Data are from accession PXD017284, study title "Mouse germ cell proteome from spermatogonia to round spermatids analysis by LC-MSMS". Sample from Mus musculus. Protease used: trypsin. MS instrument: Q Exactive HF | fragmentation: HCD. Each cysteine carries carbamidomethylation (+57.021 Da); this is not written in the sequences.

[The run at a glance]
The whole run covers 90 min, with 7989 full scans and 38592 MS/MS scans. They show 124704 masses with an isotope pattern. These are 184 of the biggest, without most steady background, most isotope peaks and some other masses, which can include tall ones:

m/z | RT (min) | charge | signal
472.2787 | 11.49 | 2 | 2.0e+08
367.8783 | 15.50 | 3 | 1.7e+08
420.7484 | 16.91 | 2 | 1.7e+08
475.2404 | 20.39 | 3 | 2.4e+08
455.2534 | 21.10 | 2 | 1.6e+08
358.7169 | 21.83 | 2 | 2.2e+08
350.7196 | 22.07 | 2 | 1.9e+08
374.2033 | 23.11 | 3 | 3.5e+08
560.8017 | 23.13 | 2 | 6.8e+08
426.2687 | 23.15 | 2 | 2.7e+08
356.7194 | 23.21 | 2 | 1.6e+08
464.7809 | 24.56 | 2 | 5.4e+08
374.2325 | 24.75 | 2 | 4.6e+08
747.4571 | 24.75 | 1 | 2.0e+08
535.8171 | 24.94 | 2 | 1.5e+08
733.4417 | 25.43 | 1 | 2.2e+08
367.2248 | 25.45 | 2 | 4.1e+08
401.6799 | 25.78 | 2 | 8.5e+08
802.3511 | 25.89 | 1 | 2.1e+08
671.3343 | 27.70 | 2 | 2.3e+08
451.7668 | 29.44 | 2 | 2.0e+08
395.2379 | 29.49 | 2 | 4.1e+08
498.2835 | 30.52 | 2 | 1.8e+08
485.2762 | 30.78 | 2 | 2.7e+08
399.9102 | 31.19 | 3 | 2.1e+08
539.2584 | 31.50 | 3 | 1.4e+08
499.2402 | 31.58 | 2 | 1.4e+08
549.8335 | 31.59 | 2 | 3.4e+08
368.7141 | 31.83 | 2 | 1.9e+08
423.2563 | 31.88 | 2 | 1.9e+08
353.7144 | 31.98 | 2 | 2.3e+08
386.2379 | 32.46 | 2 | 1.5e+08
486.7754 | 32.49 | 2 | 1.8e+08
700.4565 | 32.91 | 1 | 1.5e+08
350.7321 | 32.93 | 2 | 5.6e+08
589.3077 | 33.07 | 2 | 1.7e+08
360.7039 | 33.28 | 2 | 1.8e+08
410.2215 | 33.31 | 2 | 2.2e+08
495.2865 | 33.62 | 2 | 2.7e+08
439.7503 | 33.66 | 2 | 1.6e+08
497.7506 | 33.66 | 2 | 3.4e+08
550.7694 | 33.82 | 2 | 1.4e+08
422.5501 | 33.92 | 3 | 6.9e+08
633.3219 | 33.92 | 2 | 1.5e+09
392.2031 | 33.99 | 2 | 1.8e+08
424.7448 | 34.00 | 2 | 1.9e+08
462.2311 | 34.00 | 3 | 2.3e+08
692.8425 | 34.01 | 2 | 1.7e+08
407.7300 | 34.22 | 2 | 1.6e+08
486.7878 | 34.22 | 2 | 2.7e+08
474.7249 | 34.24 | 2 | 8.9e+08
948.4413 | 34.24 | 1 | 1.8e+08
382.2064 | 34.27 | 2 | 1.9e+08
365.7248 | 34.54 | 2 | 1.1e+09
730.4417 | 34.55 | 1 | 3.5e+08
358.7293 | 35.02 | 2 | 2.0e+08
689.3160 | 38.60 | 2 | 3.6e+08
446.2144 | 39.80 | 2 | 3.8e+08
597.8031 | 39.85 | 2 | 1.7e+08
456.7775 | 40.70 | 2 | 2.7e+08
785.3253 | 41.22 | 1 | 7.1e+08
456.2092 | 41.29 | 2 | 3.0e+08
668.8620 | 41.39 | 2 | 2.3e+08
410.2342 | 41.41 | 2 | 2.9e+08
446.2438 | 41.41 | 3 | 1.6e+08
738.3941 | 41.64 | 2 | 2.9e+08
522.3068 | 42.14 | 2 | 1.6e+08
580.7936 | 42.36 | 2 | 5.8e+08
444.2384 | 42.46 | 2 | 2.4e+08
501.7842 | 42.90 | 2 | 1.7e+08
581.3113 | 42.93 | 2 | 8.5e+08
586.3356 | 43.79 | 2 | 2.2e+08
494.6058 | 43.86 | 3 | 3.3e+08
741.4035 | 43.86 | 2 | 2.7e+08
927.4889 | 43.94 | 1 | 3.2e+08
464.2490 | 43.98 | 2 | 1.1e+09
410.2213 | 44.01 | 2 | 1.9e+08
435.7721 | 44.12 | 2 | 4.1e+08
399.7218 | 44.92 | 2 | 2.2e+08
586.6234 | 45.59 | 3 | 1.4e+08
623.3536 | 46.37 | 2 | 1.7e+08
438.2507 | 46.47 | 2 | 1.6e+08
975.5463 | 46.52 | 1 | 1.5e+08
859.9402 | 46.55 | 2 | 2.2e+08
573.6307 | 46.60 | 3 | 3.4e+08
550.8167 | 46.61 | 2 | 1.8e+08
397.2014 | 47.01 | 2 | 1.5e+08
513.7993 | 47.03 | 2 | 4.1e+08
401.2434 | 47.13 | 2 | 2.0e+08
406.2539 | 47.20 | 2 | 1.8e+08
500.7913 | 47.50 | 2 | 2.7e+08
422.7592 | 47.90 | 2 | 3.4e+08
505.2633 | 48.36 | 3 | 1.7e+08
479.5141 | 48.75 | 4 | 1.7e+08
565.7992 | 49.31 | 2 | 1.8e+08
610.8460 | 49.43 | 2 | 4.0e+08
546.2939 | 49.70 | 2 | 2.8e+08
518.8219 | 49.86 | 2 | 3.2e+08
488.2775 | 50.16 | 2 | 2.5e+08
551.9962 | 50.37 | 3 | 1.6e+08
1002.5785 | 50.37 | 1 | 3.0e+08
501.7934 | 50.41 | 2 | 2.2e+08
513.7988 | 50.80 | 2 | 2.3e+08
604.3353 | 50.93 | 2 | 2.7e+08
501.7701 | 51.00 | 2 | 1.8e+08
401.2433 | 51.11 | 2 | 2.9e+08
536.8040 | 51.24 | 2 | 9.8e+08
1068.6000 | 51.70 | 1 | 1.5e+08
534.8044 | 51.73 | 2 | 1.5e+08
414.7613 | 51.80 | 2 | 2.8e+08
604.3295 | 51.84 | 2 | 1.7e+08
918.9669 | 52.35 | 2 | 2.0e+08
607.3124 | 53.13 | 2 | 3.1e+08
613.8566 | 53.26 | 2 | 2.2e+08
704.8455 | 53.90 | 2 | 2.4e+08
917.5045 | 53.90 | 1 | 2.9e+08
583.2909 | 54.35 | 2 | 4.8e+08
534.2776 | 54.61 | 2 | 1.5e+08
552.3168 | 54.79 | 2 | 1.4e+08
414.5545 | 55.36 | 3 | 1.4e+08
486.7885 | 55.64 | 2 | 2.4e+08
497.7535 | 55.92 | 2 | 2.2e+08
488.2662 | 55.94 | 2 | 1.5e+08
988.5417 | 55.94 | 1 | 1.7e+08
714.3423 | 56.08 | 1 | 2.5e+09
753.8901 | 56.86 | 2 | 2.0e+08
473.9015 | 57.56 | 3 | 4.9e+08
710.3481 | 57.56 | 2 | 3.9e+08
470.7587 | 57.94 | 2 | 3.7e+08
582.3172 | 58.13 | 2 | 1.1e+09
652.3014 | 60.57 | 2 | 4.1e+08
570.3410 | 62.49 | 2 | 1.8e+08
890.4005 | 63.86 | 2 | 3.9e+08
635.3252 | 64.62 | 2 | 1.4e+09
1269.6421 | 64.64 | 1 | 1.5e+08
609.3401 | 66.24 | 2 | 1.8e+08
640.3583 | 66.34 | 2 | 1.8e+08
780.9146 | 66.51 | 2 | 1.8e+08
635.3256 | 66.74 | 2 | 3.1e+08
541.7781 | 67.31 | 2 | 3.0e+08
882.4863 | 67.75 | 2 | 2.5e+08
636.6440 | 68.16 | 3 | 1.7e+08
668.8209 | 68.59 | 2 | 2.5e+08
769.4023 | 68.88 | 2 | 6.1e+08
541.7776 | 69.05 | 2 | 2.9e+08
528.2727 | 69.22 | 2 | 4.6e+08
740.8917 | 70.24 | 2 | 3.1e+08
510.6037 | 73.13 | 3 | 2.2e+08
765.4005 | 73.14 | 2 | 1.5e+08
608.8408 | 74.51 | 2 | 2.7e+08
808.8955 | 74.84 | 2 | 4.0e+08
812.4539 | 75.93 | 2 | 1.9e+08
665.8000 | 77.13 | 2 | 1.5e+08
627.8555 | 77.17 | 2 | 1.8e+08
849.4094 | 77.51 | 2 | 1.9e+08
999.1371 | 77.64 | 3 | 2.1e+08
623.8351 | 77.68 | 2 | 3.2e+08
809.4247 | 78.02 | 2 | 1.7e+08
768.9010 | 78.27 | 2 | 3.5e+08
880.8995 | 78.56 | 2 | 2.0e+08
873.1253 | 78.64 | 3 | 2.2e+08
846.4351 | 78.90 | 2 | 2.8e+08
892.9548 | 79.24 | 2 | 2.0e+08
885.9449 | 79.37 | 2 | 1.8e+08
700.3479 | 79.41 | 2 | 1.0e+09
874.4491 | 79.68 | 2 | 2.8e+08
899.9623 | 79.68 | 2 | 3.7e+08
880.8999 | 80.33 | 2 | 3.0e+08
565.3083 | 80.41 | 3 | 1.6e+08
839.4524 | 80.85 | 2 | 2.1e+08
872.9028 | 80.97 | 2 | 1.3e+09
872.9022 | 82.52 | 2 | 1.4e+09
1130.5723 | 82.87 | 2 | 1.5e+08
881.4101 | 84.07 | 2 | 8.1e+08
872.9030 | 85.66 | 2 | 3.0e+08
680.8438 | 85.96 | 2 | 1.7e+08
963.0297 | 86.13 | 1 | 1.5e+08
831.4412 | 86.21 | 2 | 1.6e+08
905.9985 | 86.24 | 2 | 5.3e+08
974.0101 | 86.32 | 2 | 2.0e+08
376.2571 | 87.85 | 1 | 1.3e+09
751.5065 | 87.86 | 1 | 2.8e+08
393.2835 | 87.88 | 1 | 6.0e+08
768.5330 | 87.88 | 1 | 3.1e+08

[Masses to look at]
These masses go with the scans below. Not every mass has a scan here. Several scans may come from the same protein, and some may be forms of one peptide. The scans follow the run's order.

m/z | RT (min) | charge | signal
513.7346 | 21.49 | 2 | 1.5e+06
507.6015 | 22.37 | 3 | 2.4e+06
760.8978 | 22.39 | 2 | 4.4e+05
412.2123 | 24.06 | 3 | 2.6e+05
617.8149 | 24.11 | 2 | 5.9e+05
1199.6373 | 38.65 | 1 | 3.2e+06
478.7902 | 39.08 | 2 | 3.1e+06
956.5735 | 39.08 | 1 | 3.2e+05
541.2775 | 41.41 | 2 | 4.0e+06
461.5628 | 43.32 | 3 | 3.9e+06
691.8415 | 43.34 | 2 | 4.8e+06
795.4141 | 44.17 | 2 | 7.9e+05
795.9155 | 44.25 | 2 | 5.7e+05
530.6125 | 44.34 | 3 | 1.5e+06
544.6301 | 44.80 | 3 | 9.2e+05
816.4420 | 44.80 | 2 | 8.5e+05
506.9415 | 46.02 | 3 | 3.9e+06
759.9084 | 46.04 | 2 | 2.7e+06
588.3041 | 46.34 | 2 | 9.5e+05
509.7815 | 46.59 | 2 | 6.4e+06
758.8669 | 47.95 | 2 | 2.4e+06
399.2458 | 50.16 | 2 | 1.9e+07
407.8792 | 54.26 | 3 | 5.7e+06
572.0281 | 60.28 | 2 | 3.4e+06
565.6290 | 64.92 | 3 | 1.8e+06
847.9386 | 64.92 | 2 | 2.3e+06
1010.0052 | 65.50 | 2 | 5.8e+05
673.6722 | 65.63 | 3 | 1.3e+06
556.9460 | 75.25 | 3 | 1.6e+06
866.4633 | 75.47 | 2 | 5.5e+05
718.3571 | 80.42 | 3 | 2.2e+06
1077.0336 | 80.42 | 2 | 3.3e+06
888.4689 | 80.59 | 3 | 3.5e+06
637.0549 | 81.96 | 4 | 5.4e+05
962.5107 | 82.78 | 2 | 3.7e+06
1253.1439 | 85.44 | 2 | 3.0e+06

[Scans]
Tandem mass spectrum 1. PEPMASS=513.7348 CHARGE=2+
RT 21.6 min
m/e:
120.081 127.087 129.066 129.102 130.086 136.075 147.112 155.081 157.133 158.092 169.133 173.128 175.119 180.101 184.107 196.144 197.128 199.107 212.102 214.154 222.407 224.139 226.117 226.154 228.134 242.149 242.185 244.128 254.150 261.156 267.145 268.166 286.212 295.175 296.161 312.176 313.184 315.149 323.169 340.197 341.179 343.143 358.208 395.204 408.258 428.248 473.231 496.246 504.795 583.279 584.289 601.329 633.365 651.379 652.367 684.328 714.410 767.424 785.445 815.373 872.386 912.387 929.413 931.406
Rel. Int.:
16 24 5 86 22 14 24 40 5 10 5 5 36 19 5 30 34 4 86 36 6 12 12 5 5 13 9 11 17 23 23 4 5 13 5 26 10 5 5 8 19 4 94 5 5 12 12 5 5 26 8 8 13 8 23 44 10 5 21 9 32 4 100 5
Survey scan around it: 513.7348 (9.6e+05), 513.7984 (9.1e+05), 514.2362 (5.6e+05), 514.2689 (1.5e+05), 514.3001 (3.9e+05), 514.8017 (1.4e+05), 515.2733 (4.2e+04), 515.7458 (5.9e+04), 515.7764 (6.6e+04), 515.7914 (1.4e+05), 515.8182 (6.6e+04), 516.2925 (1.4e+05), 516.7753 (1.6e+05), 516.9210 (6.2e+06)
Plausible peptides:
* PGGMTSTYGR	confident, 99%
Ions assigned:
175.119 y1
395.204 y3
496.246 y4
583.279 y5
684.328 y6
815.373 y7
872.386 y8
929.413 y9
155.081 b2
212.102 b3
343.143 b4
158.092 y1-NH3
912.387 y9-NH3
127.087 a2
184.107 a3
315.149 a4
136.075 immonium Y

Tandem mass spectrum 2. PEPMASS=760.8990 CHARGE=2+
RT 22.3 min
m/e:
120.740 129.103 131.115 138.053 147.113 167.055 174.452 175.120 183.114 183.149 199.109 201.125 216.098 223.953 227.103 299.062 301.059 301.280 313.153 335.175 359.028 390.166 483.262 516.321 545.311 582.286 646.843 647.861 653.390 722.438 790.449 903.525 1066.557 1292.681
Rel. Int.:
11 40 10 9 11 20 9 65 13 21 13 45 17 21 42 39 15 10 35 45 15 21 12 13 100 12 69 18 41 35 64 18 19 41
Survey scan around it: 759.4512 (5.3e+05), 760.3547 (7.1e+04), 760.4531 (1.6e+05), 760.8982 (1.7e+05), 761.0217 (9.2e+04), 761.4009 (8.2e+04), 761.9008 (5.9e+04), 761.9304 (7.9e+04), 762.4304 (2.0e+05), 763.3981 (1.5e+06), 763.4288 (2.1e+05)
Plausible peptides:
* EVPEYLHHVNKR	confident, 99%
Ions assigned:
175.120 y1
516.321 y4
653.390 y5
790.449 y6
903.525 y7
1292.681 y10
646.843 y10^2+
201.125 a2
390.166 int. PEY

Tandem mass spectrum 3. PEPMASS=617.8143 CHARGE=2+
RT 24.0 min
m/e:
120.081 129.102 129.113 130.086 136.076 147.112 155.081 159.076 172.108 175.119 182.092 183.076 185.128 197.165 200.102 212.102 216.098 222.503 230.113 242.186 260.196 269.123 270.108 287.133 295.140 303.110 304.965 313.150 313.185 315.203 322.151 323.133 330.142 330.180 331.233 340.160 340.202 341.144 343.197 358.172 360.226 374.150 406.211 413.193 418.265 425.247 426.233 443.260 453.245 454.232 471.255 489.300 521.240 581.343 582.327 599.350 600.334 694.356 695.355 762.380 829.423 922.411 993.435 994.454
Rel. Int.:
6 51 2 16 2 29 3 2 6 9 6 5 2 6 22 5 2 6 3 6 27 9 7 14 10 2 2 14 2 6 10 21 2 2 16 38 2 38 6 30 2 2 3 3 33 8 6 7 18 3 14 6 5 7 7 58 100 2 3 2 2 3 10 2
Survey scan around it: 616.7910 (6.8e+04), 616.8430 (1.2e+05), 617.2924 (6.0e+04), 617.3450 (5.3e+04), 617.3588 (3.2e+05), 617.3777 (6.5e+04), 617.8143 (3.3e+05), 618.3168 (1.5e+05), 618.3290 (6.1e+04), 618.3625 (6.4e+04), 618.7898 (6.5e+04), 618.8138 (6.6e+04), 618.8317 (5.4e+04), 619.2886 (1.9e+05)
Plausible peptides:
* KIACAAVDCVK	fairly confident, 90%
Ions assigned:
147.112 y1
406.211 y3
521.240 y4
762.380 y7
922.411 y8
242.186 b2
829.423 b8
129.102 y1-H2O
130.086 y1-NH3

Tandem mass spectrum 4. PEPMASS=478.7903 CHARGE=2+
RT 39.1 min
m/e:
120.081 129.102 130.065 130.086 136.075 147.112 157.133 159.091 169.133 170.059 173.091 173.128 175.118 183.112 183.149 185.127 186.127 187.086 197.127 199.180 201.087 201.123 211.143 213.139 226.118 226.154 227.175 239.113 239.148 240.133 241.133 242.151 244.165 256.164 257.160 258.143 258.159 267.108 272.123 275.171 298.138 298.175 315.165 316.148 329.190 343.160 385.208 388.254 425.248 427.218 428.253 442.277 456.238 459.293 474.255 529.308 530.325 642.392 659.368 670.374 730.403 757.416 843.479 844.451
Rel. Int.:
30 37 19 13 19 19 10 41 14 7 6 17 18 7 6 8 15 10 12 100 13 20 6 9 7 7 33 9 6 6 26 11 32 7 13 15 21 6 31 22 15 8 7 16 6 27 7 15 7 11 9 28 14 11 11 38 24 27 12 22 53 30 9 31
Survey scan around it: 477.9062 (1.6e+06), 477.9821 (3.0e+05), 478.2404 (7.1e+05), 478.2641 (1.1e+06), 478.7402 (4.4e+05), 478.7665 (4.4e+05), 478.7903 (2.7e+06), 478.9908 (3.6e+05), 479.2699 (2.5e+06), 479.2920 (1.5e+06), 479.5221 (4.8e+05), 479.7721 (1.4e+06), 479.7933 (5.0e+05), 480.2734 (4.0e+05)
Plausible peptides:
* LLAEAALQK	confident, 99%
Ions assigned:
147.112 y1
275.171 y2
388.254 y3
459.293 y4
530.325 y5
659.368 y6
730.403 y7
843.479 y8
227.175 b2
129.102 y1-H2O
130.086 y1-NH3
258.143 y2-NH3
257.160 y5-NH3^2+
199.180 a2
256.164 int. AAL
272.123 int. AEA
343.160 int. AEAA
385.208 int. LAEA

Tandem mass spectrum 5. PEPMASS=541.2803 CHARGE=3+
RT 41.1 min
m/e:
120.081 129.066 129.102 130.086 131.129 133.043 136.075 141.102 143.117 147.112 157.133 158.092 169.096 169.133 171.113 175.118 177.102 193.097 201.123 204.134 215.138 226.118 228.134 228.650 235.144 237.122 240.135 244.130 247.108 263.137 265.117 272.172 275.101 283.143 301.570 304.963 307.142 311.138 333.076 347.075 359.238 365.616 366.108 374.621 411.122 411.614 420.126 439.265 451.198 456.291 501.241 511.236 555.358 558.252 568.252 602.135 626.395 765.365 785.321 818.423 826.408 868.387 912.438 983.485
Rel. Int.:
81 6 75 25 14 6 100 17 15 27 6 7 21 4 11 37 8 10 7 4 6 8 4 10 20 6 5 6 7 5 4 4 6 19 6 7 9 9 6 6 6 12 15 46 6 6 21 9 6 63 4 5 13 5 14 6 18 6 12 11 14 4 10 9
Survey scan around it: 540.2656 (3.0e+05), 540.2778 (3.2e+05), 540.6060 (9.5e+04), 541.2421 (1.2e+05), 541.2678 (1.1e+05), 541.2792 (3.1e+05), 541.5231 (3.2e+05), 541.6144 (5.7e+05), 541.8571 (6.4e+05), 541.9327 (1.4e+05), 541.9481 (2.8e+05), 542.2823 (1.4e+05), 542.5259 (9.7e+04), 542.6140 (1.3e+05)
Plausible peptides:
* YFKN[Deamidated]GEQQAVPALR	leaning, 70%
* YFKNGEQ[Deamidated]QAVPALR	doubtful, 5%
* none of these	doubtful, 25%
Ions assigned for the first candidate:
175.118 y1
359.238 y3
456.291 y4
228.650 y4^2+
555.358 y5
626.395 y6
311.138 b2
868.387 b7
158.092 y1-NH3
439.265 y4-NH3
283.143 a2
120.081 immonium F
136.075 immonium Y

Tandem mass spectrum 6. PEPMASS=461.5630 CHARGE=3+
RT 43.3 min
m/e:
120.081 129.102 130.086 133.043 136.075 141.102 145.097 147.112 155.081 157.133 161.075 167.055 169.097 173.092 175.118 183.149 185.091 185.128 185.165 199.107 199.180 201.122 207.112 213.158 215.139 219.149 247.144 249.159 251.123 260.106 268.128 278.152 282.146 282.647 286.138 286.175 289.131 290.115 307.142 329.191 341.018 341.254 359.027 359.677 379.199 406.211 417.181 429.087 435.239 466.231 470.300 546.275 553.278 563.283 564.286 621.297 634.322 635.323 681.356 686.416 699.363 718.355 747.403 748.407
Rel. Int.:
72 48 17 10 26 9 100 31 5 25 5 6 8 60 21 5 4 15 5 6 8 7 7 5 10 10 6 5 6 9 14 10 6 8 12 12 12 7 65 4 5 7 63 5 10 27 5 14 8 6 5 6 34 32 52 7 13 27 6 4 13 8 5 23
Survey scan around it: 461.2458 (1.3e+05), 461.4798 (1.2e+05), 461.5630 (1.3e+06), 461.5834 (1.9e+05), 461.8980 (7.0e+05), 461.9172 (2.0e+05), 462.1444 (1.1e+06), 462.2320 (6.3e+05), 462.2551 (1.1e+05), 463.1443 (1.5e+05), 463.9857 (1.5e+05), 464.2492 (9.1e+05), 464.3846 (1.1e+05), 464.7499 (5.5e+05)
Plausible peptides:
* KLVEN[Deamidated]GGMFVCK	fairly confident, 95%
Ions assigned:
147.112 y1
307.142 y2
406.211 y3
553.278 y4
341.254 b3
470.300 b4
699.363 b7
129.102 y1-H2O
130.086 y1-NH3
289.131 y2-H2O
290.115 y2-NH3
681.356 b7-H2O
120.081 immonium F
133.043 immonium C(cam)

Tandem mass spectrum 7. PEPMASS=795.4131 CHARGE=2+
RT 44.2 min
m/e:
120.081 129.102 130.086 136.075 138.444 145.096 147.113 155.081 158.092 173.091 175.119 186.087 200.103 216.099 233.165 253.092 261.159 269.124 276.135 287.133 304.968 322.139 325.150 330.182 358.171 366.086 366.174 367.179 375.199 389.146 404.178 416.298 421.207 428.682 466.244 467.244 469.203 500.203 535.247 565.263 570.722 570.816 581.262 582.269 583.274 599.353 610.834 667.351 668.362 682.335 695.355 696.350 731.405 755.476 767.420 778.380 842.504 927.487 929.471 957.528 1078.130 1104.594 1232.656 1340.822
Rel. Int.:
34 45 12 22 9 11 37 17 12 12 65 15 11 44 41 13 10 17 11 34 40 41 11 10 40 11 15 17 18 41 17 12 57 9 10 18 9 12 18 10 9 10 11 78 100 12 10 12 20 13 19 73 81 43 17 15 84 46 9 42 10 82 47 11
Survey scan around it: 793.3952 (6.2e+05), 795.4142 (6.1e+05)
Plausible peptides:
* ATNAQFDSPEILKR	confident, 99%
Ions assigned:
175.119 y1
416.298 y3
755.476 y6
842.504 y7
957.528 y8
1104.594 y9
1232.656 y10
173.091 b2
287.133 b3
358.171 b4
158.092 y1-NH3
155.081 b2-H2O
269.124 b3-H2O
469.203 b5-NH3
145.096 a2
120.081 immonium F

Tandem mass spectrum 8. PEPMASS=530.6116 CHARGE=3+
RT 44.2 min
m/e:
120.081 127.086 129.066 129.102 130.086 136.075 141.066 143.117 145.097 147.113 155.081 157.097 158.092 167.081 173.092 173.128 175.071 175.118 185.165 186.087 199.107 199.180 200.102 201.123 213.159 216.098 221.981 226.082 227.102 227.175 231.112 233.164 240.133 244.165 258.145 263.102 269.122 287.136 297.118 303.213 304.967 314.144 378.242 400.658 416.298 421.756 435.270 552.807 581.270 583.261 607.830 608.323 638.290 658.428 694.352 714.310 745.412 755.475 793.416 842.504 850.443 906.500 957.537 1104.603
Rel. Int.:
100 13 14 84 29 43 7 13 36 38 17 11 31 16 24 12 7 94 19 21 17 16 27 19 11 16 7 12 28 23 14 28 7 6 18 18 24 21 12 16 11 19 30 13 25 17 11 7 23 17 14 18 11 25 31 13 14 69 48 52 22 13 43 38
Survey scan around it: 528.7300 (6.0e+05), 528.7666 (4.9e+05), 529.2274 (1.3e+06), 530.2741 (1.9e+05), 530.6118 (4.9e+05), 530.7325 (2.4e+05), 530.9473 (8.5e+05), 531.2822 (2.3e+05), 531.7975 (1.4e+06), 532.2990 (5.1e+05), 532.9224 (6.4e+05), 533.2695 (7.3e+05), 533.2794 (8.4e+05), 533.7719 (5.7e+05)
The same neutral mass as scan 7, in a different charge state and at about the same time. Recurring here: scan 7's b2, b3, y1, y3, y6, y7, y8 and y9.
Plausible peptides:
* ATNAQFDSPEILKR	confident, 99%
Ions assigned:
175.118 y1
303.213 y2
416.298 y3
658.428 y5
755.475 y6
378.242 y6^2+
842.504 y7
421.756 y7^2+
957.537 y8
1104.603 y9
552.807 y9^2+
173.092 b2
287.136 b3
158.092 y1-NH3
607.830 y10-H2O^2+
608.323 y10-NH3^2+
155.081 b2-H2O
269.122 b3-H2O
145.097 a2
186.087 int. NA
199.107 int. PE-CO
199.180 int. IL-CO
200.102 int. AQ
216.098 int. TN
227.102 int. PE
227.175 int. IL
263.102 int. FD
314.144 int. NAQ
120.081 immonium F

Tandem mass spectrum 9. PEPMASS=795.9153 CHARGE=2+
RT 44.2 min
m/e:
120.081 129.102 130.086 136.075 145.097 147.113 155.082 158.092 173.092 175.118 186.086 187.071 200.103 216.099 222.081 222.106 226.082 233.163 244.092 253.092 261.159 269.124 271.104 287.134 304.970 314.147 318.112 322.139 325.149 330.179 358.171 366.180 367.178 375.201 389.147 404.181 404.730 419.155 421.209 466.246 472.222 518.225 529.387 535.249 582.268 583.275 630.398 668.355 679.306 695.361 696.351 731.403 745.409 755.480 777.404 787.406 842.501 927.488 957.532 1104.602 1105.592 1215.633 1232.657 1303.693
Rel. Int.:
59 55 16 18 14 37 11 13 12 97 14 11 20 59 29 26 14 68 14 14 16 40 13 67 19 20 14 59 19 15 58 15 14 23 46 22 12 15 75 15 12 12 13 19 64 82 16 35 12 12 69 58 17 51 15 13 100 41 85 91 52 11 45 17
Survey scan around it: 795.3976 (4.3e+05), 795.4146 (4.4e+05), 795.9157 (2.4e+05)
Plausible peptides:
* ATNAQFDSPEILKR at M+1	confident, 99%
Ions assigned:
175.118 y1
755.480 y6
842.501 y7
957.532 y8
1104.602 y9
1232.657 y10
1303.693 y11
173.092 b2
287.134 b3
358.171 b4
158.092 y1-NH3
1215.633 y10-NH3
155.082 b2-H2O
269.124 b3-H2O
145.097 a2
330.179 a4
314.147 int. NAQ
120.081 immonium F

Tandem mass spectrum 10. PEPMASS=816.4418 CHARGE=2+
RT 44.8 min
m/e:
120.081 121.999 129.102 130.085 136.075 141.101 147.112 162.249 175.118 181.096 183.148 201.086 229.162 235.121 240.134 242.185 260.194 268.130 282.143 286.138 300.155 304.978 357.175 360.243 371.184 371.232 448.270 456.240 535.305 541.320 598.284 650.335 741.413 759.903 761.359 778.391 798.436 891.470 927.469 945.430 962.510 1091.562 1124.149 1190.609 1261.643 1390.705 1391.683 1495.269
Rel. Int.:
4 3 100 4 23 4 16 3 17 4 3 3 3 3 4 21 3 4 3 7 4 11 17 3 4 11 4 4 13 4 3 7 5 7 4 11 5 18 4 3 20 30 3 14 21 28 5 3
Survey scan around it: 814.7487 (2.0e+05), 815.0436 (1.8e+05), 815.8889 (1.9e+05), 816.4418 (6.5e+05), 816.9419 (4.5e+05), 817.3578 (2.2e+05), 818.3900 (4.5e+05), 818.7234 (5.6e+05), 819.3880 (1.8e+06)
Plausible peptides:
* LKEAVEAIQN[Deamidated]STSIK	confident, 99%
Ions assigned:
147.112 y1
260.194 y2
448.270 y4
535.305 y5
650.335 y6
778.391 y7
891.470 y8
962.510 y9
1091.562 y10
1190.609 y11
1261.643 y12
1390.705 y13
759.903 y14^2+
242.185 b2
371.232 b3
741.413 b7
129.102 y1-H2O
130.085 y1-NH3
761.359 y7-NH3
201.086 int. EA
282.143 int. EAV-H2O
300.155 int. EAV
357.175 int. IQN[Deamidated]

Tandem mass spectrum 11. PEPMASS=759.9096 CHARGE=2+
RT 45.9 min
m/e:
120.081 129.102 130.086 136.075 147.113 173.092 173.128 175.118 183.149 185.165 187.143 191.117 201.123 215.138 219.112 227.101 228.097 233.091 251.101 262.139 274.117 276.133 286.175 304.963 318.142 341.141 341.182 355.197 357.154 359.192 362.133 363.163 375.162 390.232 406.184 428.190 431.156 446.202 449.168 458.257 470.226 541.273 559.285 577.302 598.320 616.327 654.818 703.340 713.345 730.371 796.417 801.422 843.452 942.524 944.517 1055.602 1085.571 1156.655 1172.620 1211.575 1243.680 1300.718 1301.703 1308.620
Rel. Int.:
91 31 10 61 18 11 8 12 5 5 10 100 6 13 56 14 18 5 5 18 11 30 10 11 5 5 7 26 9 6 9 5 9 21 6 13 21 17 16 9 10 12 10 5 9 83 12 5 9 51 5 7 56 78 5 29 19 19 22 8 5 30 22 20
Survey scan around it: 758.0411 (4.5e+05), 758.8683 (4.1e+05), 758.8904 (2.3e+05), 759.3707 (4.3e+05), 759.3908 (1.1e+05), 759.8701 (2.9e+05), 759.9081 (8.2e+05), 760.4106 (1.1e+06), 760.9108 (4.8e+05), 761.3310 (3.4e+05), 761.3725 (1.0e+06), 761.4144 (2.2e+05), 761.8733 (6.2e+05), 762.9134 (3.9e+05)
Plausible peptides:
* AFGSTIVINPEKDK	confident, 99%
Ions assigned:
147.113 y1
262.139 y2
390.232 y3
616.327 y5
730.371 y6
843.452 y7
942.524 y8
1055.602 y9
1156.655 y10
1243.680 y11
1300.718 y12
219.112 b2
276.133 b3
363.163 b4
577.302 b6
129.102 y1-H2O
130.086 y1-NH3
598.320 y5-H2O
713.345 y6-NH3
446.202 b5-H2O
559.285 b6-H2O
191.117 a2
187.143 int. TI-CO
215.138 int. TI
227.101 int. PE
355.197 int. PEK
359.192 int. GSTI
470.226 int. PEKD
120.081 immonium F

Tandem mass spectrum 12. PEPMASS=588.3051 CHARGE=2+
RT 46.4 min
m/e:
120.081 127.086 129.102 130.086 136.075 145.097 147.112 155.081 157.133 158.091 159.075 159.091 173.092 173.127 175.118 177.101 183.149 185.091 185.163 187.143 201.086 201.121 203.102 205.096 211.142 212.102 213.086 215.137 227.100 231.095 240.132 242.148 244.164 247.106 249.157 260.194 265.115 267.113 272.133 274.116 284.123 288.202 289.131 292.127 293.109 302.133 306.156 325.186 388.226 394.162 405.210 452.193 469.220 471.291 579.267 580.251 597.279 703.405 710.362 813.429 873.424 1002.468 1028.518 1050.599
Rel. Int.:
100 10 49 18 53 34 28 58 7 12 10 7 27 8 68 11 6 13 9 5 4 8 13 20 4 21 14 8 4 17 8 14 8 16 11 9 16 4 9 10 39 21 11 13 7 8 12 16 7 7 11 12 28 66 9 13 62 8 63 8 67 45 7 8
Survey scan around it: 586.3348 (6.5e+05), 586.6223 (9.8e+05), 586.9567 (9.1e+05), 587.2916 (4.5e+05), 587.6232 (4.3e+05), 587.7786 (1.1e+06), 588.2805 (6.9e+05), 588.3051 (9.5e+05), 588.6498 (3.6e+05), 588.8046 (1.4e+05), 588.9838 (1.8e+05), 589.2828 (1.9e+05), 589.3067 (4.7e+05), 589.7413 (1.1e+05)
Plausible peptides:
* FGSADNIPNLK	confident, 99%
Ions assigned:
147.112 y1
260.194 y2
471.291 y4
813.429 y7
1028.518 y10
205.096 b2
292.127 b3
129.102 y1-H2O
130.086 y1-NH3
274.116 b3-H2O
177.101 a2
325.186 int. NIP
120.081 immonium F

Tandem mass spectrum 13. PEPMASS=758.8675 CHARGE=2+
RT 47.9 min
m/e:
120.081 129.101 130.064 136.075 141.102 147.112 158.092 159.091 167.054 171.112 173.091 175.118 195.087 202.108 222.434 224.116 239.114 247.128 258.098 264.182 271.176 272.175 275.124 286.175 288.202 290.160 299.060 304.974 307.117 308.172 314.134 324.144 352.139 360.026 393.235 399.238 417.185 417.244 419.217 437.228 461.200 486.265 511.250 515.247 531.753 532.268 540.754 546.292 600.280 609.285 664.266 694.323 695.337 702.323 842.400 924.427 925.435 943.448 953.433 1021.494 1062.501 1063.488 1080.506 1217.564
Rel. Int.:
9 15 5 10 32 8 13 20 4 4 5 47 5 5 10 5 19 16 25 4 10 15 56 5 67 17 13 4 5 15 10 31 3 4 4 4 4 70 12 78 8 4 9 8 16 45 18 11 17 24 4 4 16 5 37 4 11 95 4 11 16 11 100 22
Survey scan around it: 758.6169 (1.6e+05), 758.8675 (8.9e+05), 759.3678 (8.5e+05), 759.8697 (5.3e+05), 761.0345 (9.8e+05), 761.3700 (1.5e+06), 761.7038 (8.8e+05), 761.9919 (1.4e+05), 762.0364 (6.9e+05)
Plausible peptides: unidentified

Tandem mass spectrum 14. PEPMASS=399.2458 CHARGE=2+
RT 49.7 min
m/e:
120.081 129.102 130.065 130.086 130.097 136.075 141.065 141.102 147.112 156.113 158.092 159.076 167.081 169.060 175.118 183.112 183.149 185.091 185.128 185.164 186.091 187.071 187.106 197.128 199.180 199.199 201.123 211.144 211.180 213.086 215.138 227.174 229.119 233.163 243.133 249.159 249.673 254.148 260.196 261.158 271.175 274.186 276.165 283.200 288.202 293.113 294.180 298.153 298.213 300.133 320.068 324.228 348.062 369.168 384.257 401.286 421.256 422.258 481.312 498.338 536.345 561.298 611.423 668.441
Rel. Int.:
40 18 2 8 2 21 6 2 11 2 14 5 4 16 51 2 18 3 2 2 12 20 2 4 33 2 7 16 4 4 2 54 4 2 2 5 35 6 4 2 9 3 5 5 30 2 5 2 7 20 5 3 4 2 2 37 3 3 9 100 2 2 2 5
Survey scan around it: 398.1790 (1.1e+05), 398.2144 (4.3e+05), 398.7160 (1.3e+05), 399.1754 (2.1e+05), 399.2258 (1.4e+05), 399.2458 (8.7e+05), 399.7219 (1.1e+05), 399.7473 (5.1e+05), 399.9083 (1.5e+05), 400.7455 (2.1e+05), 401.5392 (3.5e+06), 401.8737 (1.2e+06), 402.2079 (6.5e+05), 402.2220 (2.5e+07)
Plausible peptides:
* EGLPLLR	tentative, 60%
* EGLLPLR	doubtful, 15%
* none of these	doubtful, 25%
Ions assigned for the first candidate:
175.118 y1
288.202 y2
401.286 y3
498.338 y4
249.673 y4^2+
611.423 y5
668.441 y6
187.071 b2
158.092 y1-NH3
271.175 y2-NH3
384.257 y3-NH3
481.312 y4-NH3
169.060 b2-H2O
159.076 a2
183.149 int. LP-CO
199.180 int. LL-CO
211.144 int. LP
227.174 int. LL
324.228 int. LPL

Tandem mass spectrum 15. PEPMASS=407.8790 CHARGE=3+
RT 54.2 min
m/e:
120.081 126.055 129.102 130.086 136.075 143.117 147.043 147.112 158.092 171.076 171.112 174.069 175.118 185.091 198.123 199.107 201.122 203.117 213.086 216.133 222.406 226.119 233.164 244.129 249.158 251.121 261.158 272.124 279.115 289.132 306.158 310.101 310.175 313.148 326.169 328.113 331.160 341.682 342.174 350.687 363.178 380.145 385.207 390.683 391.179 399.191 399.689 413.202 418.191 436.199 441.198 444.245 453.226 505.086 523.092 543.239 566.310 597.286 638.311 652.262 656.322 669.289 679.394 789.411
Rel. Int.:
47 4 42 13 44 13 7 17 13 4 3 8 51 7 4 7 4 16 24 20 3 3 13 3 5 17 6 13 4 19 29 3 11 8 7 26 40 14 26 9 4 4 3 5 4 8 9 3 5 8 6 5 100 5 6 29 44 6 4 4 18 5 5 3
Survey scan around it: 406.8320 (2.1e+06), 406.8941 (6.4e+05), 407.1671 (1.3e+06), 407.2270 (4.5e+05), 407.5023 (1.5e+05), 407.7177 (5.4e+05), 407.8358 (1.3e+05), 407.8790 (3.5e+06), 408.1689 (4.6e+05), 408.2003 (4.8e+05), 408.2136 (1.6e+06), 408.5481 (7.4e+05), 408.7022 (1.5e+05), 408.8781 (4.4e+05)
Plausible peptides:
* SKDPDILFMR	confident, 99%
Ions assigned:
175.118 y1
306.158 y2
453.226 y3
566.310 y4
679.394 y5
216.133 b2
331.160 b3
543.239 b5
272.124 b5^2+
656.322 b6
385.207 b7^2+
158.092 y1-NH3
289.132 y2-NH3
436.199 y3-NH3
198.123 b2-H2O
199.107 b2-NH3
313.148 b3-H2O
638.311 b6-H2O
185.091 int. DP-CO
213.086 int. DP
233.164 int. LF-CO
244.129 int. KD
251.121 int. FM-CO
261.158 int. LF
279.115 int. FM
326.169 int. PDI
328.113 int. DPD
441.198 int. DPDI
120.081 immonium F

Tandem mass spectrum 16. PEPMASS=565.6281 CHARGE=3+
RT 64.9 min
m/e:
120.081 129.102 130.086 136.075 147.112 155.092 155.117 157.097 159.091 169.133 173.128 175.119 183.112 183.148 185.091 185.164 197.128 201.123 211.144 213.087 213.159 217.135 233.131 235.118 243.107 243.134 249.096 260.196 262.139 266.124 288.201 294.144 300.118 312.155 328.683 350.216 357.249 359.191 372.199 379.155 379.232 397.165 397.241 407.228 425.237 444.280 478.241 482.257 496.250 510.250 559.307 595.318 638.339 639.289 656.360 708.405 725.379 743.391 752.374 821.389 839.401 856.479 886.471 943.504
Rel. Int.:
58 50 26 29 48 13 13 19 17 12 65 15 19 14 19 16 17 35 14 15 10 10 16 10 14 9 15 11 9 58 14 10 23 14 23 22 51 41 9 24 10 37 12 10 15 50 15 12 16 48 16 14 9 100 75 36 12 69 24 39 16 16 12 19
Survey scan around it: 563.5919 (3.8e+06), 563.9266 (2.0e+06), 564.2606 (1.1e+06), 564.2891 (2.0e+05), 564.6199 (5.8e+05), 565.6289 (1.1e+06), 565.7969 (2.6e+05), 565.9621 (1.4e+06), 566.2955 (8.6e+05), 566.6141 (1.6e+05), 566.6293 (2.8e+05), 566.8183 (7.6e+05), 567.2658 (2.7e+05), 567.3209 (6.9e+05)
Plausible peptides:
* HQMLEISLSPDSPLK	confident, 99%
Ions assigned:
147.112 y1
260.196 y2
357.249 y3
444.280 y4
559.307 y5
656.360 y6
328.683 y6^2+
743.391 y7
372.199 y7^2+
856.479 y8
943.504 y9
266.124 b2
397.165 b3
510.250 b4
639.289 b5
752.374 b6
839.401 b7
129.102 y1-H2O
130.086 y1-NH3
725.379 y7-H2O
249.096 b2-NH3
379.155 b3-H2O
821.389 b7-H2O
157.097 int. SP-CO
173.128 int. IS-CO
183.112 int. IS-H2O
183.148 int. PL-CO
185.091 int. SP
201.123 int. IS
211.144 int. PL
213.087 int. PD
243.134 int. LE
300.118 int. SPD

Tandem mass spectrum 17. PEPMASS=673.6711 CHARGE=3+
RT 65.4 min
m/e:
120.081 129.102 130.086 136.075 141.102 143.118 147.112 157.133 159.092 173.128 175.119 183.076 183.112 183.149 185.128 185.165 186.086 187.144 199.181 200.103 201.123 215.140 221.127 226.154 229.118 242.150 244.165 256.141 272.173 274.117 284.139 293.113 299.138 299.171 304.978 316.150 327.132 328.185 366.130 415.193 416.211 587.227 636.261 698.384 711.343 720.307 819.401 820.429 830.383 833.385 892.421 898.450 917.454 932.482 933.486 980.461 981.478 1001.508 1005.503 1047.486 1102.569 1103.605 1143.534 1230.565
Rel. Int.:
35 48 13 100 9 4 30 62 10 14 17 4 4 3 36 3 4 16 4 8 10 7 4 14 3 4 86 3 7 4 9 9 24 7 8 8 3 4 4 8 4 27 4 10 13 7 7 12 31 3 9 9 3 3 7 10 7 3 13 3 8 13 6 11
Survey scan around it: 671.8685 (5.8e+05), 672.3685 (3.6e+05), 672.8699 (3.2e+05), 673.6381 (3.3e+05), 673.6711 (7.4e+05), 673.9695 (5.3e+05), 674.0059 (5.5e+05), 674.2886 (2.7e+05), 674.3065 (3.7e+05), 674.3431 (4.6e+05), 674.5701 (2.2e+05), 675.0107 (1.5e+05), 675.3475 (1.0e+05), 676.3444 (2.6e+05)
Plausible peptides:
* ALAQEQGQHLIPWMGDPK	fairly confident, 90%
Ions assigned:
147.112 y1
244.165 y2
416.211 y4
830.383 y7
185.128 b2
129.102 y1-H2O
130.086 y1-NH3
226.154 y2-H2O
157.133 a2
587.227 int. PWMGD
159.092 immonium W

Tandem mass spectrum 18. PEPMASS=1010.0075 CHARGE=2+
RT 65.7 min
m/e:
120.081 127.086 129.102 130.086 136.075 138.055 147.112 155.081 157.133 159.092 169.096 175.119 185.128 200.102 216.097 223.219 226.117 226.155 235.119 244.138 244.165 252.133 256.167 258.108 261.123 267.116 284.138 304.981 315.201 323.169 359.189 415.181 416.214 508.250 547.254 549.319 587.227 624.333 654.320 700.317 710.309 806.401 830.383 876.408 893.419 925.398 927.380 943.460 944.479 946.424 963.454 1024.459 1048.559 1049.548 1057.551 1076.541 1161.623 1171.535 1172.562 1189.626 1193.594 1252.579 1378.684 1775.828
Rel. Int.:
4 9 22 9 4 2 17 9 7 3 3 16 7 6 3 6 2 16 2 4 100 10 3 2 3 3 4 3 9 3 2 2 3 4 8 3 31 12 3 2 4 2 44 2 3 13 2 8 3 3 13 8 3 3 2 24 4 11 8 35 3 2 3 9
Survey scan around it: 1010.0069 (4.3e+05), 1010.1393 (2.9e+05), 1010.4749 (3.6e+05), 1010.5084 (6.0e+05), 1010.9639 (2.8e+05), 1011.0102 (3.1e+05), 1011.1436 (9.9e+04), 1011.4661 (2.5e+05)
Same neutral mass as scan 17, at another charge and at about the same time. The peaks in common include scan 17's b2, y1, y2, y4 and y7.
Plausible peptides:
* ALAQEQGQHLIPWMGDPK	confident, 99%
Ions assigned:
147.112 y1
244.165 y2
359.189 y3
416.214 y4
547.254 y5
830.383 y7
943.460 y8
1193.594 y10
1378.684 y12
185.128 b2
256.167 b3
963.454 b9
1076.541 b10
1189.626 b11
1775.828 b16
129.102 y1-H2O
130.086 y1-NH3
226.155 y2-H2O
946.424 b9-NH3
157.133 a2
200.102 int. AQ
258.108 int. QE
284.138 int. PW
587.227 int. PWMGD
159.092 immonium W

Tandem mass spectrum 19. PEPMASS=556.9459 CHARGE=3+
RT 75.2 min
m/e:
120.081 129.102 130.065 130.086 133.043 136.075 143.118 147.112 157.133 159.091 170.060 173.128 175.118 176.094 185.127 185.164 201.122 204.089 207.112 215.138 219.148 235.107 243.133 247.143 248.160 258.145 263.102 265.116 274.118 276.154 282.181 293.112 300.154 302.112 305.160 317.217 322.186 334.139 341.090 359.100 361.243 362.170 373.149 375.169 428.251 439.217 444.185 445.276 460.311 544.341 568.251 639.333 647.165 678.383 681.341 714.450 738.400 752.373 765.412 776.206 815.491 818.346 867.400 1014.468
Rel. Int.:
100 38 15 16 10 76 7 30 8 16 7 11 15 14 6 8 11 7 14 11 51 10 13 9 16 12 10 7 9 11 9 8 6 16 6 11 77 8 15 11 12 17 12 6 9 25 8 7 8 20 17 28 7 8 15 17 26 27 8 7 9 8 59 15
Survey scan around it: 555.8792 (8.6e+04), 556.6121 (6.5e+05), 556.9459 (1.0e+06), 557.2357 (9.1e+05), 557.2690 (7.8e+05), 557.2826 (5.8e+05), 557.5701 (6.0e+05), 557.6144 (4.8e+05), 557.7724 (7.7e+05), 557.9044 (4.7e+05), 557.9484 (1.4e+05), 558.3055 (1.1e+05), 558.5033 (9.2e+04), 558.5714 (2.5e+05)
Plausible peptides:
* MKDWQEIVSLYEK	confident, 99%
Ions assigned:
147.112 y1
276.154 y2
439.217 y3
639.333 y5
738.400 y6
375.169 b3
818.346 b6
129.102 y1-H2O
130.086 y1-NH3
258.145 y2-H2O
444.185 int. WQE
136.075 immonium Y
159.091 immonium W

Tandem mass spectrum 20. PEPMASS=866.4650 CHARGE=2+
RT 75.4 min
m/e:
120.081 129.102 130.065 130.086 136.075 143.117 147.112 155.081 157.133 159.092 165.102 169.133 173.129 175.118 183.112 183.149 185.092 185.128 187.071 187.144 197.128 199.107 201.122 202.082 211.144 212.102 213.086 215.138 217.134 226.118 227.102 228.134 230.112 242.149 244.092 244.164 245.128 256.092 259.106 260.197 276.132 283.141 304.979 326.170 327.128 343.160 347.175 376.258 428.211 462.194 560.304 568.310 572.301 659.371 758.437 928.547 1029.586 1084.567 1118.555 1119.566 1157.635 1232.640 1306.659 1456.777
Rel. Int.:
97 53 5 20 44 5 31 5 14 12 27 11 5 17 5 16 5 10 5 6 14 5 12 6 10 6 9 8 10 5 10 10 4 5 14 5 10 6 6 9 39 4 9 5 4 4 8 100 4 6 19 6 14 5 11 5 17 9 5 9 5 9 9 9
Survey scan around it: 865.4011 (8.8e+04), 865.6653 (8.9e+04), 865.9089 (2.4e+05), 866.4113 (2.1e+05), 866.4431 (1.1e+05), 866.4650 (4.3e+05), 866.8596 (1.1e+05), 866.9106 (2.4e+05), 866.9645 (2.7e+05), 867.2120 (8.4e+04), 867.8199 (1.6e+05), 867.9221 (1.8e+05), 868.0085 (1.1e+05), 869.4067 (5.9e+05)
Plausible peptides:
* FQADLQTAVVVANDIK	confident, 99%
Ions assigned:
147.112 y1
260.197 y2
560.304 y5
659.371 y6
758.437 y7
928.547 y9
1029.586 y10
1157.635 y11
1456.777 y14
276.132 b2
347.175 b3
462.194 b4
129.102 y1-H2O
130.086 y1-NH3
259.106 b2-NH3
343.160 int. NDI
428.211 int. QADL
120.081 immonium F

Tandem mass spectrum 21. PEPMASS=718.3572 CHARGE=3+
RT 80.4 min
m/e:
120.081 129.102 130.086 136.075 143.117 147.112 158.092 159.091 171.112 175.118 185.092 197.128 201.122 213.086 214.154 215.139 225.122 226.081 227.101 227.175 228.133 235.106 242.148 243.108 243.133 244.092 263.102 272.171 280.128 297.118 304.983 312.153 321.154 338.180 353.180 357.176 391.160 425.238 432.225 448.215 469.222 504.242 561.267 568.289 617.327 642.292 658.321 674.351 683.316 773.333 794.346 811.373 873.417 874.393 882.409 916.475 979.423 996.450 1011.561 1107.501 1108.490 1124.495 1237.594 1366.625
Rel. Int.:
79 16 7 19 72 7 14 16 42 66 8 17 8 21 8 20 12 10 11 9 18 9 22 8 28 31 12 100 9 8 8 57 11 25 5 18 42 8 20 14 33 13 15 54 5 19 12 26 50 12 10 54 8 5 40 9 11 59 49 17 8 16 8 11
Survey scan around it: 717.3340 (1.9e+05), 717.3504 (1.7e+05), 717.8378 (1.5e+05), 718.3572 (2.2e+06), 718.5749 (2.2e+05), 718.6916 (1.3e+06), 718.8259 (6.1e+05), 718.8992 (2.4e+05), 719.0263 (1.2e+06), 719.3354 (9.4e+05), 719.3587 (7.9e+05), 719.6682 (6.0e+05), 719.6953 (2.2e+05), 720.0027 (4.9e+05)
Plausible peptides:
* AVFDQIIELQNAQDVMYR	confident, 99%
Ions assigned:
175.118 y1
338.180 y2
469.222 y3
568.289 y4
683.316 y5
811.373 y6
882.409 y7
996.450 y8
1237.594 y10
1366.625 y11
171.112 b2
561.267 b5
674.351 b6
916.475 b8
158.092 y1-NH3
321.154 y2-NH3
794.346 y6-NH3
979.423 y8-NH3
143.117 a2
214.154 int. QI-CO
215.139 int. IE-CO
225.122 int. IE-H2O
227.175 int. II
235.106 int. FD-CO
242.148 int. QI
243.108 int. QN
243.133 int. IE
244.092 int. DQ
263.102 int. FD
357.176 int. DQI
391.160 int. FDQ
504.242 int. FDQI
120.081 immonium F
136.075 immonium Y

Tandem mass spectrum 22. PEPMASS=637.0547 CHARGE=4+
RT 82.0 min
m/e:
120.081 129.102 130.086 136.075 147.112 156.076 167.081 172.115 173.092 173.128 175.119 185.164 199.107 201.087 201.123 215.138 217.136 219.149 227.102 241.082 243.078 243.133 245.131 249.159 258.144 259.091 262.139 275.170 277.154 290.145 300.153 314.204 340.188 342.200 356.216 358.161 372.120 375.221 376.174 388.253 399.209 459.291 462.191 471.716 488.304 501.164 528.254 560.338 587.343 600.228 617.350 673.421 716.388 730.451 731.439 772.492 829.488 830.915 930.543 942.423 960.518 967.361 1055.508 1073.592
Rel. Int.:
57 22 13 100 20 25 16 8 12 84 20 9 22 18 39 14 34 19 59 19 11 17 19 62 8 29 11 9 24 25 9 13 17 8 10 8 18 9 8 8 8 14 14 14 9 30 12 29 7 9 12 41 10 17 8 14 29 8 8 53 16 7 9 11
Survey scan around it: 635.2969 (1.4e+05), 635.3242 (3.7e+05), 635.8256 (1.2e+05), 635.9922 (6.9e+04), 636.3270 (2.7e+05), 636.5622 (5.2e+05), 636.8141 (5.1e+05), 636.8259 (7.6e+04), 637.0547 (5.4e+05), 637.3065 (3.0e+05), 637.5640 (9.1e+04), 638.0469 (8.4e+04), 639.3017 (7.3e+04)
Plausible peptides:
* MIMFLDELGNVPELPDTTEHSR at M+1	fairly confident, 85%
* none of these	doubtful, 15%
Ions assigned:
175.119 y1
399.209 y3
528.254 y4
942.423 y8
471.716 y8^2+
1055.508 y9
245.131 b2
376.174 b3
358.161 b3-H2O
217.136 a2
120.081 immonium F

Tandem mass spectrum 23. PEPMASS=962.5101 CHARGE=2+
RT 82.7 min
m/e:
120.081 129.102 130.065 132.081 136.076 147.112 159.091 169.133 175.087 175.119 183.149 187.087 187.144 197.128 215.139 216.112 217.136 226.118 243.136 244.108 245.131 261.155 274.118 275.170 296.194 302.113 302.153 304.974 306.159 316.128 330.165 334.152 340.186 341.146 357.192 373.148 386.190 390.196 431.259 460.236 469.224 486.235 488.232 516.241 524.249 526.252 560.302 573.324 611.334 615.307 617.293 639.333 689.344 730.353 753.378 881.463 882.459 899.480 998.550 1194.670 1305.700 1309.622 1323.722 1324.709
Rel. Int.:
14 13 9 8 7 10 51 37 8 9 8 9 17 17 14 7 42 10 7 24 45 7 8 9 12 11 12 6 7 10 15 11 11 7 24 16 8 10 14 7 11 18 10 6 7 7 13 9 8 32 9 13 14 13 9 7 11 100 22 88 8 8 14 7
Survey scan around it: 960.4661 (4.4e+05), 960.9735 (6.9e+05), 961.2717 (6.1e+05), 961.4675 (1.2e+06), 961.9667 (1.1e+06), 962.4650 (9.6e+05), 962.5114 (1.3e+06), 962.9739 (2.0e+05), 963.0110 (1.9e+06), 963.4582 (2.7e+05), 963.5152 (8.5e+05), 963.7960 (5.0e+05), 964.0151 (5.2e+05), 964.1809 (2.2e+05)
Plausible peptides:
* LMLGWEPVVPLEEGLNK	confident, 99%
Ions assigned:
147.112 y1
261.155 y2
431.259 y4
560.302 y5
689.344 y6
899.480 y8
998.550 y9
1194.670 y11
1323.722 y12
245.131 b2
730.353 b6
129.102 y1-H2O
881.463 y8-H2O
882.459 y8-NH3
1305.700 y12-H2O
217.136 a2
169.133 int. PV-CO
197.128 int. PV
216.112 int. GW-CO
244.108 int. GW
296.194 int. PVV
302.153 int. MLG
316.128 int. WE
340.186 int. PLE
357.192 int. LGW
373.148 int. GWE
486.235 int. LGWE
488.232 int. MLGW
526.252 int. PLEEG
639.333 int. PLEEGL
159.091 immonium W

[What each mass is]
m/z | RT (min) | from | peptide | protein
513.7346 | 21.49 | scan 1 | PGGMTSTYGR | Supt5h
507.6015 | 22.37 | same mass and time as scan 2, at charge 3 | EVPEYLHHVNKR | Cul4b
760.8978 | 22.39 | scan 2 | EVPEYLHHVNKR | Cul4b
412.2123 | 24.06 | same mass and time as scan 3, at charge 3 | KIACAAVDCVK | Pdia5
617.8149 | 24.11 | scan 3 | KIACAAVDCVK | Pdia5
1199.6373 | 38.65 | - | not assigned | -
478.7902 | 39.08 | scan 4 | LLAEAALQK | Wdr35
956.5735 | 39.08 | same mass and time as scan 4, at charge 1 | LLAEAALQK | Wdr35
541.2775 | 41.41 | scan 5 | YFKN[Deamidated]GEQQAVPALR (uncertain) | Pdia5, if the peptide is right
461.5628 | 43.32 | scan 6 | KLVEN[Deamidated]GGMFVCK | Supt5h
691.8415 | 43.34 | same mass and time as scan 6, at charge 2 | KLVEN[Deamidated]GGMFVCK | Supt5h
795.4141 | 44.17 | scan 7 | ATNAQFDSPEILKR | Tubgcp3
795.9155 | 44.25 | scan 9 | ATNAQFDSPEILKR at M+1 | Tubgcp3
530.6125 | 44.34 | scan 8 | ATNAQFDSPEILKR | Tubgcp3
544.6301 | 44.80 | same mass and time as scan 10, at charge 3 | LKEAVEAIQN[Deamidated]STSIK | Cul4b
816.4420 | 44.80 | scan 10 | LKEAVEAIQN[Deamidated]STSIK | Cul4b
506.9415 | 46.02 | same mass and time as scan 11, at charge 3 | AFGSTIVINPEKDK | Cul4b
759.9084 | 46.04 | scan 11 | AFGSTIVINPEKDK | Cul4b
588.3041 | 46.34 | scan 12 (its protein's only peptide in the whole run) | FGSADNIPNLK | Tmcc1 (rests on one peptide)
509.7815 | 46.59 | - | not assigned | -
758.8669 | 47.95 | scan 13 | not assigned | -
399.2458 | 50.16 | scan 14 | EGLPLLR (uncertain) | -
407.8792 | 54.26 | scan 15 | SKDPDILFMR | Rasa1
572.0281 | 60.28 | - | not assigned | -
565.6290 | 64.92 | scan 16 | HQMLEISLSPDSPLK | Nfatc2ip
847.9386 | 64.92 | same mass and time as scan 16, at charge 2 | HQMLEISLSPDSPLK | Nfatc2ip
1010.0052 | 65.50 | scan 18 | ALAQEQGQHLIPWMGDPK | Sfswap
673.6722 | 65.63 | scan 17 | ALAQEQGQHLIPWMGDPK | Sfswap
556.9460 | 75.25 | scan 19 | MKDWQEIVSLYEK | Cdk5rap3
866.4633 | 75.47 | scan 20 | FQADLQTAVVVANDIK | Specc1
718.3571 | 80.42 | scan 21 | AVFDQIIELQNAQDVMYR | Tubgcp3
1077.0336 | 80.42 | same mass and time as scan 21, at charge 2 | AVFDQIIELQNAQDVMYR | Tubgcp3
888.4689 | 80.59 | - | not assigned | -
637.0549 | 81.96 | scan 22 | MIMFLDELGNVPELPDTTEHSR at M+1 | Rasa1
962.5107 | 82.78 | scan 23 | LMLGWEPVVPLEEGLNK | Uxs1
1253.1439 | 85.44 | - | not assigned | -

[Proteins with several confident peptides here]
- Scans 1 and 6: 2 peptides of Transcription elongation factor SPT5 (Supt5h, O55201). These scans cover residues 626-637 and 752-761 of its 1082 residues.
- Scans 2, 10 and 11: 3 peptides of Cullin-4B (Cul4b, A2A432). These scans cover residues 277-291, 466-477 and 557-570 of its 970 residues.
- Scans 7, 8, 9 and 21: 2 peptides of Gamma-tubulin complex component 3 (Tubgcp3, P58854). These scans cover residues 605-618 and 775-792 of its 905 residues.
- Scans 15 and 22: 2 peptides of Ras GTPase-activating protein 1 (Rasa1, E9PYG6). These scans cover residues 656-665 and 958-979 of its 1038 residues.